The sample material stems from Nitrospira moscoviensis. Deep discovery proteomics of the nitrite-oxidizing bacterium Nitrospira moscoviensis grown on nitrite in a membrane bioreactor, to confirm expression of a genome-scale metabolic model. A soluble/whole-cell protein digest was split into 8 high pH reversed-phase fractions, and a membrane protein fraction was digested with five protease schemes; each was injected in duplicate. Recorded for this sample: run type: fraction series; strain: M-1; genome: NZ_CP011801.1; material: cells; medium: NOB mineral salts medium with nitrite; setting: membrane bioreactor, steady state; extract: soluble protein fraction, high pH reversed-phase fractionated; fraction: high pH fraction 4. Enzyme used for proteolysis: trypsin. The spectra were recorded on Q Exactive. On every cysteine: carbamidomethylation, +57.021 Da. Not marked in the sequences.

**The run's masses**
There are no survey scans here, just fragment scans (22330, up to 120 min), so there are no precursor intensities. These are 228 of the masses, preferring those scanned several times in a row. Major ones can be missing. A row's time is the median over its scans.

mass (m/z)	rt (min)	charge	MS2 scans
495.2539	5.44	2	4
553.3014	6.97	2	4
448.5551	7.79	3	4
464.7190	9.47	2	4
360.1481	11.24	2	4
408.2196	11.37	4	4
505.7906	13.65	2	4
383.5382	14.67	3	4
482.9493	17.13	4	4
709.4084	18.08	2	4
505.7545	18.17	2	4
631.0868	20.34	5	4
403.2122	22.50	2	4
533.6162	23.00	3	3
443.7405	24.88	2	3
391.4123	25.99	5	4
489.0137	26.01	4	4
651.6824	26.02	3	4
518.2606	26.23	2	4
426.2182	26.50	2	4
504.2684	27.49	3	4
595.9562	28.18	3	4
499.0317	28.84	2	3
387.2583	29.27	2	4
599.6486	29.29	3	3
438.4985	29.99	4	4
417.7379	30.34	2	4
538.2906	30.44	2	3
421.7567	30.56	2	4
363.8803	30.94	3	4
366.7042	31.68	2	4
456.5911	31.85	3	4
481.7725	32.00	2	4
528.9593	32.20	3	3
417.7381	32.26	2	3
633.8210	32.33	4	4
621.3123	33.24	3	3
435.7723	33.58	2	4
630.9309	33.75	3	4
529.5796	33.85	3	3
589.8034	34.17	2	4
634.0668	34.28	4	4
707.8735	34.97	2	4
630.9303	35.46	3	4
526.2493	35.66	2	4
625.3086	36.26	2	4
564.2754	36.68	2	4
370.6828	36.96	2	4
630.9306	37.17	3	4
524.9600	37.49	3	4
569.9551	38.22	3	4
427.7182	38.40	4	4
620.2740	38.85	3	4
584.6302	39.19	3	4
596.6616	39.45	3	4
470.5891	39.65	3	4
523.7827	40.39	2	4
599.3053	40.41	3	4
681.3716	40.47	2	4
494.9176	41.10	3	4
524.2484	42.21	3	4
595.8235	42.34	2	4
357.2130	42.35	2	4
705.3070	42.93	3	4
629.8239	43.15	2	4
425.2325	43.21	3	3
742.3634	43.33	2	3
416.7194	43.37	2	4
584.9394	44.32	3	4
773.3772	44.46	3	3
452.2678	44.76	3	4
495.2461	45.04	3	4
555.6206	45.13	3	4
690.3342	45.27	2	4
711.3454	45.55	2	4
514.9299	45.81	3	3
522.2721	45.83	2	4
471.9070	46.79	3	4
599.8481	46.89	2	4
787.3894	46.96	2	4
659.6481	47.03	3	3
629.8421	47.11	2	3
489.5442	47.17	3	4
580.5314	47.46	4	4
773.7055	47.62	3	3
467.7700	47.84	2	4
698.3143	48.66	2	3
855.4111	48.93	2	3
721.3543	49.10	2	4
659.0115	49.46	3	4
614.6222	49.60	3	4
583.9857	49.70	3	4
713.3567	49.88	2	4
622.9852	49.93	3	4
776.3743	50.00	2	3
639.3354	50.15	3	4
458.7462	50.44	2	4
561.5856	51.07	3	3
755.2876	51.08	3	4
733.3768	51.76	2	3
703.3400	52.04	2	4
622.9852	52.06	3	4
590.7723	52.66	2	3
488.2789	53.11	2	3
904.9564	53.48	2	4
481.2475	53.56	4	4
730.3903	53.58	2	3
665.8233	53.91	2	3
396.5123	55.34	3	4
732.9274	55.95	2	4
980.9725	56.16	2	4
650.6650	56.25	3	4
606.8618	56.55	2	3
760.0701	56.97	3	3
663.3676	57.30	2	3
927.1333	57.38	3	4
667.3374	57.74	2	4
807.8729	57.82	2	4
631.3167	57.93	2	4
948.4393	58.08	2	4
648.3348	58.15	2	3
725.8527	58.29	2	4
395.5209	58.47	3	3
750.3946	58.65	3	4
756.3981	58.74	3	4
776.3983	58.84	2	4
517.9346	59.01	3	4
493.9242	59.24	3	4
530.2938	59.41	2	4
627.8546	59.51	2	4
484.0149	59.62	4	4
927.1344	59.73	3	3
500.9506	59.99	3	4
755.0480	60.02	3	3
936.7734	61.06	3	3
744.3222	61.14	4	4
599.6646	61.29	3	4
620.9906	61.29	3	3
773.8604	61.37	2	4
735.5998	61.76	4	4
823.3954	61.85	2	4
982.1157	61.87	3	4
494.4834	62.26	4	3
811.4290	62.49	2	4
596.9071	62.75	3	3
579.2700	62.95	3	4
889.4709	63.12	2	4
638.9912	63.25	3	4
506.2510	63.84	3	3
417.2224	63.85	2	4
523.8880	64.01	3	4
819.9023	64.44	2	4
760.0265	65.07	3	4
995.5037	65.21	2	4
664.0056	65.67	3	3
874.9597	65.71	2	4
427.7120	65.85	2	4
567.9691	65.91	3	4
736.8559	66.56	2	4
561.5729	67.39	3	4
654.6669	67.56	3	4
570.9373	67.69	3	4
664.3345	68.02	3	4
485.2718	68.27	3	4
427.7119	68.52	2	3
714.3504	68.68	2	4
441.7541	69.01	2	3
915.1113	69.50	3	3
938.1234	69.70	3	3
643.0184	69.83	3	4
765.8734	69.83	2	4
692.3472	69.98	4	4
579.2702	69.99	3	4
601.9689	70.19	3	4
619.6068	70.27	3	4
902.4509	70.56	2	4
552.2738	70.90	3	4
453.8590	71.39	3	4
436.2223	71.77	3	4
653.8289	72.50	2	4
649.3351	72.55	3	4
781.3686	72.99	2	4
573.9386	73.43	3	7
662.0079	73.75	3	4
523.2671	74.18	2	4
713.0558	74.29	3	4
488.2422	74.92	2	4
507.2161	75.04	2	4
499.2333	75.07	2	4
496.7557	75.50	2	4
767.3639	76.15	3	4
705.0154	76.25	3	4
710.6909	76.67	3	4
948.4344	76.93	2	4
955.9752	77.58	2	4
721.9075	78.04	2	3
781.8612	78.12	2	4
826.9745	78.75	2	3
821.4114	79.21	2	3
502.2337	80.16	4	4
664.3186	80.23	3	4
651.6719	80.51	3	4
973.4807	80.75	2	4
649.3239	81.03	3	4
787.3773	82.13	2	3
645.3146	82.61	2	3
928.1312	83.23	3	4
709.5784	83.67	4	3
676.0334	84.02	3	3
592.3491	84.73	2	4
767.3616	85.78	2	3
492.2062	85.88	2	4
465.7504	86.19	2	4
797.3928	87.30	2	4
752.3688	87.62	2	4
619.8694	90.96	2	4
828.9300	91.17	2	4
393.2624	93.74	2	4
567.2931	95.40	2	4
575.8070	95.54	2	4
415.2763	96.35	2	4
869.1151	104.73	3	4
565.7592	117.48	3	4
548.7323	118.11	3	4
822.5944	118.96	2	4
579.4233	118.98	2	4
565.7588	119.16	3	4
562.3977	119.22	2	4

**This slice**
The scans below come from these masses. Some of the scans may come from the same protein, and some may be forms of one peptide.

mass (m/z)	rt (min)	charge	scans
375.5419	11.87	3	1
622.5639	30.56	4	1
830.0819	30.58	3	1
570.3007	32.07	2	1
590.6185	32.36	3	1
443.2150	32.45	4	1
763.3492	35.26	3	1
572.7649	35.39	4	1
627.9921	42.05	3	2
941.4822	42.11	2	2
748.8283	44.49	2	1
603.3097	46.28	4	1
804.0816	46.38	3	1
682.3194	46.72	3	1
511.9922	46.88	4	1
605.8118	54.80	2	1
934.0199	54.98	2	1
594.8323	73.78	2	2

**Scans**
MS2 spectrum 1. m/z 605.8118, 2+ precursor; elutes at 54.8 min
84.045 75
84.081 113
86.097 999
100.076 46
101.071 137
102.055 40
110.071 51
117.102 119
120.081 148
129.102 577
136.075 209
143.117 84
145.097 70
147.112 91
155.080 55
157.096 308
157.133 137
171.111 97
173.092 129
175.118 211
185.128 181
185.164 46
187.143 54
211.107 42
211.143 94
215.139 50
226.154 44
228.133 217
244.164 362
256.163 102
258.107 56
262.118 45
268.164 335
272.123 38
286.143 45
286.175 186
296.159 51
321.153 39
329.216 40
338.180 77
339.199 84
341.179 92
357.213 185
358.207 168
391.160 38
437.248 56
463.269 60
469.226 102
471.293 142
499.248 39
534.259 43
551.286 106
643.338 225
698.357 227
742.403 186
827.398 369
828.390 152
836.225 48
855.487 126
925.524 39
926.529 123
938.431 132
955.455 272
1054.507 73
Putative peptide: GVVQEFNVYR
Match probability: 0.99
Peak identities: y1 (175.118) | y2 (338.180) | y3 (437.248) | y4 (551.286) | y5 (698.357) | y6 (827.398) | y7 (955.455) | b2 (157.096) | b3 (256.163) | y2-NH3 (321.153) | y4-NH3 (534.259) | y7-NH3 (938.431) | y7-H2O^2 (469.226) | a2 (129.102) | internal-EFN (391.160) | imm E-H2O (84.045) | imm Q (101.071) | imm E (102.055) | imm F (120.081) | imm Y (136.075)
Probably mixed in: ATIALVGDINPK/2 at m/z 606.35, with y1 (147.112) | b2 (173.092) | y2 (244.164) | b3 (286.175) | b4 (357.213) | y3 (358.207) | y4 (471.293) | y6 (643.338) | y7 (742.403) | y8 (855.487) | y9 (926.529)

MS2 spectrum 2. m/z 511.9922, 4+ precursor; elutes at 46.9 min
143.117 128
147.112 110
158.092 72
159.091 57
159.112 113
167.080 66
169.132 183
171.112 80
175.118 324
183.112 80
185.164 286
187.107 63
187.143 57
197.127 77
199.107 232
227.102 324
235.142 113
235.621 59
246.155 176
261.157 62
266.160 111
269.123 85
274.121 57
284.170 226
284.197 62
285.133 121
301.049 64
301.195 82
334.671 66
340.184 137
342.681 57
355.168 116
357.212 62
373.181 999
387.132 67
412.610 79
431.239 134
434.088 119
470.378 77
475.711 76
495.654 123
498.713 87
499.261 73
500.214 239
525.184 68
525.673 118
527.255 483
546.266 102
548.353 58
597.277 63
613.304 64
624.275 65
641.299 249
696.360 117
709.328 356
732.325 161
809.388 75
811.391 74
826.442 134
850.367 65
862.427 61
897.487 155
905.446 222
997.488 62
Putative peptide: RTDPGNPELCPVYDFHK
Match probability: 0.99
Peak identities: y1 (147.112) | y2 (284.170) | y3 (431.239) | y4 (546.266) | y5 (709.328) | y5^2 (355.168) | y7 (905.446) | b3 (373.181) | b4^2 (235.621) | b5 (527.255) | b6 (641.299) | y2-H2O (266.160) | b6-NH3 (624.275) | b8-NH3 (850.367) | a5 (499.261) | a6 (613.304) | internal-PGN (269.123) | internal-PEL (340.184) | internal-PELC (500.214)

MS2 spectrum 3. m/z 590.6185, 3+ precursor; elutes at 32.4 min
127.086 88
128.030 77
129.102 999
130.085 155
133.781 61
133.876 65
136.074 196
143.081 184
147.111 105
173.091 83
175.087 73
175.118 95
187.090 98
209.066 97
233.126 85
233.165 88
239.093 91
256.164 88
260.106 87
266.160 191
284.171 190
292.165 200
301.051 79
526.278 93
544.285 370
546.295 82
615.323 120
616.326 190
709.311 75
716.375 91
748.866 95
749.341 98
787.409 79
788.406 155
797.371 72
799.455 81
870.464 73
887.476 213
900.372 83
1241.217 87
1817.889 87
Putative peptide: AAMMQEHTAAALPYHK
Match probability: 0.90
Peak identities: y1 (147.111) | y2 (284.171) | y4 (544.285) | y13^2 (748.866) | b2 (143.081) | b8 (900.372) | y1-H2O (129.102) | y1-NH3 (130.085) | y2-H2O (266.160) | y4-H2O (526.278) | internal-AAL (256.164) | imm Y (136.074)

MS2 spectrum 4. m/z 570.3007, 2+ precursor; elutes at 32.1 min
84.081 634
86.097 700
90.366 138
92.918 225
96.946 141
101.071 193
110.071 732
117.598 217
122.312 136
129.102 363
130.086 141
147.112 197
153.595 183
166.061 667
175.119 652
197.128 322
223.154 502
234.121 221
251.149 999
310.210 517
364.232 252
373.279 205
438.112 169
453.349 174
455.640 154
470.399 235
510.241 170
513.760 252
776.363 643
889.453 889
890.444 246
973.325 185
Putative peptide: IHLCVVGADR
Match probability: 0.90
Peak identities: y1 (175.119) | y7 (776.363) | y8 (889.453) | y9^2 (513.760) | b2 (251.149) | b3 (364.232) | a2 (223.154) | imm L/I (86.097) | imm H (110.071)

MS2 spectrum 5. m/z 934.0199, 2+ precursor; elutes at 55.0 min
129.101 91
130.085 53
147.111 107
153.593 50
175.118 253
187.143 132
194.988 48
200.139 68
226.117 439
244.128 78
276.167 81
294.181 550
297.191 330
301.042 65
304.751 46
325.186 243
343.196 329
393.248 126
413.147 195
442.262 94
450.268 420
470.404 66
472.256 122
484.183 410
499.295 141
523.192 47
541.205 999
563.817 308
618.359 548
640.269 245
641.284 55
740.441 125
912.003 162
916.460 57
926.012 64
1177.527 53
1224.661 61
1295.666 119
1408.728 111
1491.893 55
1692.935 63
Putative peptide: TIQVIADETRPVLQGAR
Match probability: 0.90
Peak identities: y1 (175.118) | y7 (740.441) | y9^2 (499.295) | y10^2 (563.817) | b3 (343.196) | b4 (442.262) | b11 (1224.661) | b16 (1692.935) | y12-NH3 (1295.666) | y13-NH3 (1408.728) | b3-H2O (325.186) | a2 (187.143)

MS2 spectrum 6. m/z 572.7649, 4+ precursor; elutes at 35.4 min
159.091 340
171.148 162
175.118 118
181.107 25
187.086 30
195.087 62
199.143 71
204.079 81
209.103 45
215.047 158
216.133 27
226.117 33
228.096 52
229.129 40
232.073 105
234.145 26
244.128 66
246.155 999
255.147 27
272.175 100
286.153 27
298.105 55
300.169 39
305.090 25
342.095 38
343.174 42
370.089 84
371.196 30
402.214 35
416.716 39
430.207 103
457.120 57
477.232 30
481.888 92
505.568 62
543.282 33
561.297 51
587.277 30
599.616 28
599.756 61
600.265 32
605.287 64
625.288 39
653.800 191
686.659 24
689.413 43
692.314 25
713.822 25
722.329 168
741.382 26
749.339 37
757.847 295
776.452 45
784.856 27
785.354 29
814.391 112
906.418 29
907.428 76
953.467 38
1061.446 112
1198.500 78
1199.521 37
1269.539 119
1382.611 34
Putative peptide: ACSGVWIAHGSGSADRDTVDAR
Match probability: 0.99
Peak identities: y1 (175.118) | y2 (246.155) | y5 (561.297) | y7^2 (416.716) | y12^2 (625.288) | y13^2 (653.800) | y14^2 (722.329) | y14^3 (481.888) | y15^2 (757.847) | y15^3 (505.568) | y16^2 (814.391) | y17^2 (907.428) | y17^3 (605.287) | b2 (232.073) | y2-NH3 (229.129) | y3-H2O (343.174) | y5-H2O (543.282) | y14-NH3^2 (713.822) | y15-NH3^2 (749.339) | a2 (204.079) | internal-AH-CO (181.107) | internal-HG (195.087) | internal-AH (209.103) | internal-SGV-H2O (226.117) | internal-SGV (244.128) | internal-WI-CO (272.175) | internal-VW (286.153) | internal-WI (300.169) | internal-CSG (305.090) | internal-SGVW (430.207) | imm W (159.091)

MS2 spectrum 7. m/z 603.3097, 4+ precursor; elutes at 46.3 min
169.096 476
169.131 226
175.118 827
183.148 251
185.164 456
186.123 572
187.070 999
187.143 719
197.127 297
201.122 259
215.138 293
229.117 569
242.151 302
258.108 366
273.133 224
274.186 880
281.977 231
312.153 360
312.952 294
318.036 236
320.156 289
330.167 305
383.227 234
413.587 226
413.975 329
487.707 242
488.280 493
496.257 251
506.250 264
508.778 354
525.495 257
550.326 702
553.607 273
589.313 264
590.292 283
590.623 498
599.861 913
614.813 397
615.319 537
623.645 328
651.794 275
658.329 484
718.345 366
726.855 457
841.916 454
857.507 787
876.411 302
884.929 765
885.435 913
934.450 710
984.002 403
Putative peptide: IDTIVVSTQHSPDVTNREIER at M+1
Match probability: 0.80
Close rivals: IDTIVVSTQ[Deamidated]HSPDVTNREIER - 0.10
The extra dalton could be deamidation or an isotope peak.
Peak identities under the best match: y1 (175.118) | y8^2 (508.778) | y10^2 (614.813) | y11^2 (658.329) | y12^2 (726.855) | y15^2 (884.929) | y15^3 (590.292) | y16^2 (934.450) | y17^2 (984.002) | b2 (229.117) | b3 (330.167) | y12-NH3^2 (718.345) | y15-NH3^2 (876.411) | b3-H2O (312.153) | a2 (201.122) | y15^3+i (590.623) | y10^2+i (615.319) | y15^2+i (885.435)

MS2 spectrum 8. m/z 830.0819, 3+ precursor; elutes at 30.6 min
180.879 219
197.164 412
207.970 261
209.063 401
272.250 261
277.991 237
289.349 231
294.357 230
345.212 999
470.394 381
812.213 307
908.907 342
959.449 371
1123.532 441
Putative peptide: KIIVDTYGGHGSHGGGAFSGKDPTK at M+2
Match probability: 0.60
Peak identities: y3 (345.212) | y19^2 (908.907) | y20^2 (959.449)

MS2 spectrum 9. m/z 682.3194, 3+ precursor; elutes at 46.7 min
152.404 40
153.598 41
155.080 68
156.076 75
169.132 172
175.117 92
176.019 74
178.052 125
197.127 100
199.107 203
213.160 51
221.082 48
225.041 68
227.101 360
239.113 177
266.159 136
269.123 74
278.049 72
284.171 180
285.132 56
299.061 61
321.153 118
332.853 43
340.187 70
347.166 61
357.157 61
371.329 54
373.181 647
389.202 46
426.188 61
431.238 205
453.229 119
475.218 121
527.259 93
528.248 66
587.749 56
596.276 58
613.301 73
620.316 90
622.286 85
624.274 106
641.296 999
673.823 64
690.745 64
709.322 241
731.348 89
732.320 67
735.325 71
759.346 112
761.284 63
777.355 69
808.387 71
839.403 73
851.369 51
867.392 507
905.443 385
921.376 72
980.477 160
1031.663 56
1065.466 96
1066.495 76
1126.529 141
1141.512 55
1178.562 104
Same neutral mass as scan 2, in a different charge state and at about the same time. Recurring here: that scan's b3, b5, b6, y2, y3, y5 and y7.
Putative peptide: RTDPGNPELCPVYDFHK
Match probability: 0.99
Peak identities: y2 (284.171) | y3 (431.238) | y5 (709.322) | y6 (808.387) | y7 (905.443) | y7^2 (453.229) | y8 (1065.466) | y9 (1178.562) | b3 (373.181) | b5 (527.259) | b6 (641.296) | b6^2 (321.153) | b8 (867.392) | b9 (980.477) | y2-H2O (266.159) | y4-H2O (528.248) | b6-NH3 (624.274) | a6 (613.301) | internal-PG (155.080) | internal-PV-CO (169.132) | internal-PV (197.127) | internal-PE-CO (199.107) | internal-PE (227.101) | internal-PGN (269.123) | internal-FH (285.132) | internal-PEL (340.187) | internal-CPV (357.157) | internal-PVYD (475.218) | internal-PVYDF (622.286) | internal-PVYDFH (759.346)

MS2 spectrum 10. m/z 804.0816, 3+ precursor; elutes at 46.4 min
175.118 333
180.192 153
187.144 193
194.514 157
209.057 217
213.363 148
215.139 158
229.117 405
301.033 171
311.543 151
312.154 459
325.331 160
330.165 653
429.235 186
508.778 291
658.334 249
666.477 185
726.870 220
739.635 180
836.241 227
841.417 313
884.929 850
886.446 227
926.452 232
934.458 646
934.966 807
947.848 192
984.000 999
Putative peptide: IDTIVVSTQHSPDVTNREIER at M+1
Match probability: 0.99
Peak identities: y1 (175.118) | y8^2 (508.778) | y11^2 (658.334) | y12^2 (726.870) | y14^2 (841.417) | y15^2 (884.929) | y16^2 (934.458) | y17^2 (984.000) | b2 (229.117) | b3 (330.165) | b3-H2O (312.154) | internal-TI-CO (187.144) | internal-TI (215.139) | internal-DTIV (429.235) | y16^2+i (934.966)

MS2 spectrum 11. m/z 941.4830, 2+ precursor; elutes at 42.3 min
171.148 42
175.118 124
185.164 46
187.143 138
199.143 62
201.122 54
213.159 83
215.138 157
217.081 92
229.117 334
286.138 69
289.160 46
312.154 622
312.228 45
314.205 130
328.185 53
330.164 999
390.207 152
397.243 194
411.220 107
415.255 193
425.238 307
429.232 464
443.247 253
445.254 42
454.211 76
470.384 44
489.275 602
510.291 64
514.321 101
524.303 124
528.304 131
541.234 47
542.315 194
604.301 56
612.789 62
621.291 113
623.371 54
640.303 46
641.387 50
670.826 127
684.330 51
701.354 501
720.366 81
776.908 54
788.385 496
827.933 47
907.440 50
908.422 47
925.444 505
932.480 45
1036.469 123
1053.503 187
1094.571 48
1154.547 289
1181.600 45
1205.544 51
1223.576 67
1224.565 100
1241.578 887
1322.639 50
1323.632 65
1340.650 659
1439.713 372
Putative peptide: IDTIVVSTQHSPDVTNR
Match probability: 0.99
Peak identities: y1 (175.118) | y2 (289.160) | y3 (390.207) | y4 (489.275) | y5 (604.301) | y6 (701.354) | y7 (788.385) | y8 (925.444) | y9 (1053.503) | y10 (1154.547) | y11 (1241.578) | y11^2 (621.291) | y12 (1340.650) | y12^2 (670.826) | y13 (1439.713) | y13^2 (720.366) | y14^2 (776.908) | b2 (229.117) | b3 (330.164) | b4 (443.247) | b5 (542.315) | b6 (641.387) | b10 (1094.571) | b11 (1181.600) | y6-NH3 (684.330) | y8-H2O (907.440) | y8-NH3 (908.422) | y9-NH3 (1036.469) | y11-H2O (1223.576) | y11-NH3 (1224.565) | y12-H2O (1322.639) | y12-NH3 (1323.632) | b3-H2O (312.154) | b4-H2O (425.238) | b5-H2O (524.303) | b6-H2O (623.371) | a2 (201.122) | a4 (415.255) | a5 (514.321) | precursor-H2O^2 (932.480) | internal-VV-CO (171.148) | internal-IV-CO (185.164) | internal-TI-CO (187.143) | internal-VV (199.143) | internal-IV (213.159) | internal-TI (215.138) | internal-DT (217.081) | internal-IVV (312.228) | internal-TIV (314.205) | internal-DTIV (429.232)

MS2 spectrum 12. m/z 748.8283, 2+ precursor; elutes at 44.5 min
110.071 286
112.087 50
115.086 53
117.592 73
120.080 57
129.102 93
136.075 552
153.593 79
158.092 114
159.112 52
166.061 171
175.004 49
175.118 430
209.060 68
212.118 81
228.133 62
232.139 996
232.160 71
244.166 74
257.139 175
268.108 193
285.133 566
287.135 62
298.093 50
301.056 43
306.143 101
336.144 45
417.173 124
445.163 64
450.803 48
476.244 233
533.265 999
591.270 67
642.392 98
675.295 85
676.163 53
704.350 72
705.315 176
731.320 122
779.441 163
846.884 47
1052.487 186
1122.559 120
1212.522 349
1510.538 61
Putative peptide: FHCSNFIDSVDR
Match probability: 0.99
Peak identities: y1 (175.118) | y4 (476.244) | y5 (591.270) | y6 (704.350) | y9 (1052.487) | y10 (1212.522) | y11^2 (675.295) | b2 (285.133) | b3 (445.163) | y1-NH3 (158.092) | a2 (257.139) | a3 (417.173) | imm H (110.071) | imm R-NH3 (112.087) | imm F (120.080)

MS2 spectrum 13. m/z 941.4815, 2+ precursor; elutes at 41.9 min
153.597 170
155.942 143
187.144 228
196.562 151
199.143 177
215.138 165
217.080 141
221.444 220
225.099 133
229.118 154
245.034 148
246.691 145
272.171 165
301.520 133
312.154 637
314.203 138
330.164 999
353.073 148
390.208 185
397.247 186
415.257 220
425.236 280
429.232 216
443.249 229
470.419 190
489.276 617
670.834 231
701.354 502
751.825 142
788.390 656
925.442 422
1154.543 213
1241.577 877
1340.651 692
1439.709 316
The same precursor as scan 11 and at about the same time. Recurring here: scan 11's y6, y7, y8, y10, y11, y12, y12^2 and y13.
Putative peptide: IDTIVVSTQHSPDVTNR
Match probability: 0.99
Peak identities: y3 (390.208) | y4 (489.276) | y6 (701.354) | y7 (788.390) | y8 (925.442) | y10 (1154.543) | y11 (1241.577) | y12 (1340.651) | y12^2 (670.834) | y13 (1439.709) | b2 (229.118) | b3 (330.164) | b4 (443.249) | b3-H2O (312.154) | b4-H2O (425.236) | a4 (415.257) | internal-TI-CO (187.144) | internal-VV (199.143) | internal-TI (215.138) | internal-DT (217.080) | internal-HS (225.099) | internal-DTIV (429.232)

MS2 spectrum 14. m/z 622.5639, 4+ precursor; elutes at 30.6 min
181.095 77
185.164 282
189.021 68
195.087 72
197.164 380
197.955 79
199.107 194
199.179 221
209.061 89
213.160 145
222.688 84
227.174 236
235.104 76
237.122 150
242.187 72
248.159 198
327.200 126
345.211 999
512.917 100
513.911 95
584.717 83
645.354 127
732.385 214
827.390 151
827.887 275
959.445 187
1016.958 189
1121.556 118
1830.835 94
Putative peptide: KIIVDTYGGHGSHGGGAFSGKDPTK at M+1
Match probability: 0.90
Peak identities: y2 (248.159) | y3 (345.211) | y6 (645.354) | y7 (732.385) | y12 (1121.556) | y16^3 (513.911) | y18^2 (827.390) | y20^2 (959.445) | y21^2 (1016.958) | b2 (242.187) | b16^3 (512.917) | y3-H2O (327.200) | internal-PT-H2O (181.095) | internal-IV-CO (185.164) | internal-GH (195.087) | internal-PT (199.107) | internal-II-CO (199.179) | internal-IV (213.160) | internal-II (227.174) | y18^2+i (827.887)

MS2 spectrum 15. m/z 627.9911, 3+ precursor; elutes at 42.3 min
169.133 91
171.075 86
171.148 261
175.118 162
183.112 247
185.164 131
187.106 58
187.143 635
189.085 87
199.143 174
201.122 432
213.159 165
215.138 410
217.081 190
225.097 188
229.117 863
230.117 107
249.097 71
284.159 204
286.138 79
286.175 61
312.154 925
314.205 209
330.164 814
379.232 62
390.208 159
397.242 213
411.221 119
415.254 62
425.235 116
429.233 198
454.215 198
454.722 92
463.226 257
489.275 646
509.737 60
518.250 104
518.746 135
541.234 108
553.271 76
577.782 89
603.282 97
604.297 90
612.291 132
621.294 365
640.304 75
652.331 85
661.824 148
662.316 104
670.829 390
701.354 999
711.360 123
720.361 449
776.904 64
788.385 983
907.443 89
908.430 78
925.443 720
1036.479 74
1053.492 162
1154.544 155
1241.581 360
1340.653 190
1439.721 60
The same neutral mass as scan 11, in a different charge state and at about the same time. The peaks in common include scan 11's y10, y11, y11^2, y12, y12^2, y13, y13^2 and y14^2.
Putative peptide: IDTIVVSTQHSPDVTNR
Match probability: 0.99
Peak identities: y1 (175.118) | y3 (390.208) | y4 (489.275) | y5 (604.297) | y6 (701.354) | y7 (788.385) | y8 (925.443) | y8^2 (463.226) | y9 (1053.492) | y10 (1154.544) | y10^2 (577.782) | y11 (1241.581) | y11^2 (621.294) | y12 (1340.653) | y12^2 (670.829) | y13 (1439.721) | y13^2 (720.361) | y14^2 (776.904) | b2 (229.117) | b3 (330.164) | y9-NH3 (1036.479) | y9-H2O^2 (518.250) | y9-NH3^2 (518.746) | y11-H2O^2 (612.291) | y12-H2O^2 (661.824) | y12-NH3^2 (662.316) | y13-H2O^2 (711.360) | b3-H2O (312.154) | b4-H2O (425.235) | a2 (201.122) | internal-ST-H2O (171.075) | internal-VV-CO (171.148) | internal-IV-CO (185.164) | internal-VS (187.106) | internal-TI-CO (187.143) | internal-ST (189.085) | internal-VV (199.143) | internal-IV (213.159) | internal-TI (215.138) | internal-DT (217.081) | internal-HS (225.097) | internal-VVS (286.175) | internal-TIV (314.205) | internal-DTIV (429.233)

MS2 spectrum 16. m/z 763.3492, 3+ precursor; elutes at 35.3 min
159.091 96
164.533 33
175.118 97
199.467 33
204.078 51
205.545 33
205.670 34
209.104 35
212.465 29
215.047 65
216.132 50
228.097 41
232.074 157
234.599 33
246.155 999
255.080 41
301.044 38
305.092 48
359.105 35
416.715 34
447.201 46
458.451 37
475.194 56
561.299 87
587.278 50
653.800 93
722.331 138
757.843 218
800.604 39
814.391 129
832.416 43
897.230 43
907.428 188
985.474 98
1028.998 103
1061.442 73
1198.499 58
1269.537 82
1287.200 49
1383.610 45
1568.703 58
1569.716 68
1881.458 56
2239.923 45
The same neutral mass as scan 6, in a different charge state and at about the same time. The peaks in common include that scan's y2, y5, y7^2, y13^2, y14^2, y15^2, y16^2 and y17^2.
Putative peptide: ACSGVWIAHGSGSADRDTVDAR
Match probability: 0.99
Peak identities: y1 (175.118) | y2 (246.155) | y5 (561.299) | y7 (832.416) | y7^2 (416.715) | y13^2 (653.800) | y14^2 (722.331) | y15^2 (757.843) | y16^2 (814.391) | y17^2 (907.428) | y19^2 (985.474) | y20^2 (1028.998) | b2 (232.074) | b5 (475.194) | a2 (204.078) | a5 (447.201) | internal-AH (209.104) | internal-CSG (305.092) | imm W (159.091)

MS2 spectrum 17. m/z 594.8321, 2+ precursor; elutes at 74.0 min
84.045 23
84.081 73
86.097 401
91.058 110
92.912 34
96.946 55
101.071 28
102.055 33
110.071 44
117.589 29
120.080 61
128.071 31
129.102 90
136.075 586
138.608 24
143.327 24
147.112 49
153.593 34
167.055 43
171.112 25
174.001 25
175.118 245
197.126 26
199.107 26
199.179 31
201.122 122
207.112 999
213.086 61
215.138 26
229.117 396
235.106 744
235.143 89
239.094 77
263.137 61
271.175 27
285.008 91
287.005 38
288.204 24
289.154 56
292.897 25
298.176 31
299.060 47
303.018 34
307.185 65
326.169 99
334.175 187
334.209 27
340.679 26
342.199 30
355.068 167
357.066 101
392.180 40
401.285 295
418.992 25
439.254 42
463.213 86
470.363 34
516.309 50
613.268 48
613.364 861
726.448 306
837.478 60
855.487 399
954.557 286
Putative peptide: AYVEIPDIIR
Match probability: 0.99
Peak identities: y1 (175.118) | y2 (288.204) | y3 (401.285) | y4 (516.309) | y5 (613.364) | y5^2 (307.185) | y6 (726.448) | y7 (855.487) | y8 (954.557) | b2 (235.106) | b3 (334.175) | b4 (463.213) | y2-NH3 (271.175) | y7-H2O (837.478) | a2 (207.112) | internal-VE-CO (201.122) | internal-PD (213.086) | internal-VE (229.117) | internal-YV-CO (235.143) | internal-YV (263.137) | internal-IPD (326.169) | internal-VEI (342.199) | internal-YVE (392.180) | internal-VEIP (439.254) | imm E-H2O (84.045) | imm L/I (86.097) | imm E (102.055) | imm Y (136.075)

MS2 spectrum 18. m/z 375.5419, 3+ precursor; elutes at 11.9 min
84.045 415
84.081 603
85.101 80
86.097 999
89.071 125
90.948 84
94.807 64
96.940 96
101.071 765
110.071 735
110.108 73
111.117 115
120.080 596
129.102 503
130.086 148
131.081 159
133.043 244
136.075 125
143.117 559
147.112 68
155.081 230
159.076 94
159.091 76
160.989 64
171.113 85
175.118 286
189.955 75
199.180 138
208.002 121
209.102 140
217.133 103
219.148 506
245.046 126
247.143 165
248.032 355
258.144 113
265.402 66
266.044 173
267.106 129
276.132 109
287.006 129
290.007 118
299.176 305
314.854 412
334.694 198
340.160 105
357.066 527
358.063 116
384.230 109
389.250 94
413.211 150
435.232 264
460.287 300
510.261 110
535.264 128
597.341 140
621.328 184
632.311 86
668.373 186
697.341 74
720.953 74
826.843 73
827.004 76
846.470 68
Putative peptide: QASAVAHATLR
Match probability: 0.99
Peak identities: y1 (175.118) | y3 (389.250) | y4 (460.287) | y5 (597.341) | y5^2 (299.176) | y6 (668.373) | y6^2 (334.694) | y7^2 (384.230) | b4-H2O (340.160) | b6-H2O (510.261) | a1 (101.071) | internal-SAV (258.144) | imm Q-NH3 (84.045) | imm L/I (86.097) | imm H (110.071)

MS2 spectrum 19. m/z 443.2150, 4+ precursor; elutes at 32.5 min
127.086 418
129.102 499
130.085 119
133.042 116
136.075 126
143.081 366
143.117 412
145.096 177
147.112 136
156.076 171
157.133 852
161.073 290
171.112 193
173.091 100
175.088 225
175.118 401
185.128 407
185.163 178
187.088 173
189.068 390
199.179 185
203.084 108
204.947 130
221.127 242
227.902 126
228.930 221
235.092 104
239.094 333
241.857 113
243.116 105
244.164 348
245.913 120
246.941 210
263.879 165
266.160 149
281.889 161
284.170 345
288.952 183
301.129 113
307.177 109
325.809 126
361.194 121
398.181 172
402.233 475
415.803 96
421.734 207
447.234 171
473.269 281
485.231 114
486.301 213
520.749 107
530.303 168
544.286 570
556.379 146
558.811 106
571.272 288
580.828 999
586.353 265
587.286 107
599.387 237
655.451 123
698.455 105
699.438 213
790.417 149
Same neutral mass as scan 3, at another charge and at about the same time. Recurring here: that scan's b2, y1, y2 and y4.
Putative peptide: AAMMQEHTAAALPYHK
Match probability: 0.90
Peak identities: y1 (147.112) | y2 (284.170) | y3 (447.234) | y4 (544.286) | b2 (143.081) | y1-H2O (129.102) | y1-NH3 (130.085) | y2-H2O (266.160) | imm Y (136.075)

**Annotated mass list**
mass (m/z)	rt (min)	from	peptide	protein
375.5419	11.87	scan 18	QASAVAHATLR	trpS
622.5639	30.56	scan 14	KIIVDTYGGHGSHGGGAFSGKDPTK at M+1	metK
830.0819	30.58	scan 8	KIIVDTYGGHGSHGGGAFSGKDPTK at M+2 (uncertain)	metK, if the peptide is right
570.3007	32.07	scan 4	IHLCVVGADR	mtnA
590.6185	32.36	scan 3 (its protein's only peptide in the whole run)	AAMMQEHTAAALPYHK	cld1 (rests on one peptide)
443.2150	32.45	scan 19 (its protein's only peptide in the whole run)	AAMMQEHTAAALPYHK	cld1 (rests on one peptide)
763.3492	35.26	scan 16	ACSGVWIAHGSGSADRDTVDAR	Alpha,alpha-trehalose-phosphate synthase (UDP-forming) (A0A0K2GE99)
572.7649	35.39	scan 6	ACSGVWIAHGSGSADRDTVDAR	Alpha,alpha-trehalose-phosphate synthase (UDP-forming) (A0A0K2GE99)
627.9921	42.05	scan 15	IDTIVVSTQHSPDVTNR	metK
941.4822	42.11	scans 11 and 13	IDTIVVSTQHSPDVTNR	metK
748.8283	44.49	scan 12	FHCSNFIDSVDR	Alpha,alpha-trehalose-phosphate synthase (UDP-forming) (A0A0K2GE99)
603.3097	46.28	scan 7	IDTIVVSTQHSPDVTNREIER at M+1 (uncertain)	metK
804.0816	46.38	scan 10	IDTIVVSTQHSPDVTNREIER at M+1	metK
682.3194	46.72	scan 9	RTDPGNPELCPVYDFHK	trpS
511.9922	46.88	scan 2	RTDPGNPELCPVYDFHK	trpS
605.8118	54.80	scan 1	GVVQEFNVYR	Alpha,alpha-trehalose-phosphate synthase (UDP-forming) (A0A0K2GE99)
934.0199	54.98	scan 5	TIQVIADETRPVLQGAR	mtnA
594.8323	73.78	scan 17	AYVEIPDIIR	metK

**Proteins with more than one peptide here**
- Scans 1, 6, 12 and 16: 3 peptides of Alpha,alpha-trehalose-phosphate synthase (UDP-forming) (NITMOv2_2494, A0A0K2GE99). These scans cover residues 296-317, 458-469 and 705-714 of its 749 residues.
- Scans 2, 9 and 18: 2 peptides of Tryptophan--tRNA ligase (trpS, A0A0K2GHJ2). These scans cover residues 232-248 and 312-322 of its 330 residues.
- Scans 4 and 5: 2 peptides of Methylthioribose-1-phosphate isomerase (mtnA, A0A0K2GCA0). These scans cover residues 182-198 and 228-237 of its 342 residues.
- Scans 7, 10, 11, 13, 14, 15 and 17: 4 peptides of S-adenosylmethionine synthase (metK, A0A0K2G880). These scans cover residues 62-71, 177-197 and 243-267 of its 382 residues. Scan 8 may belong here too.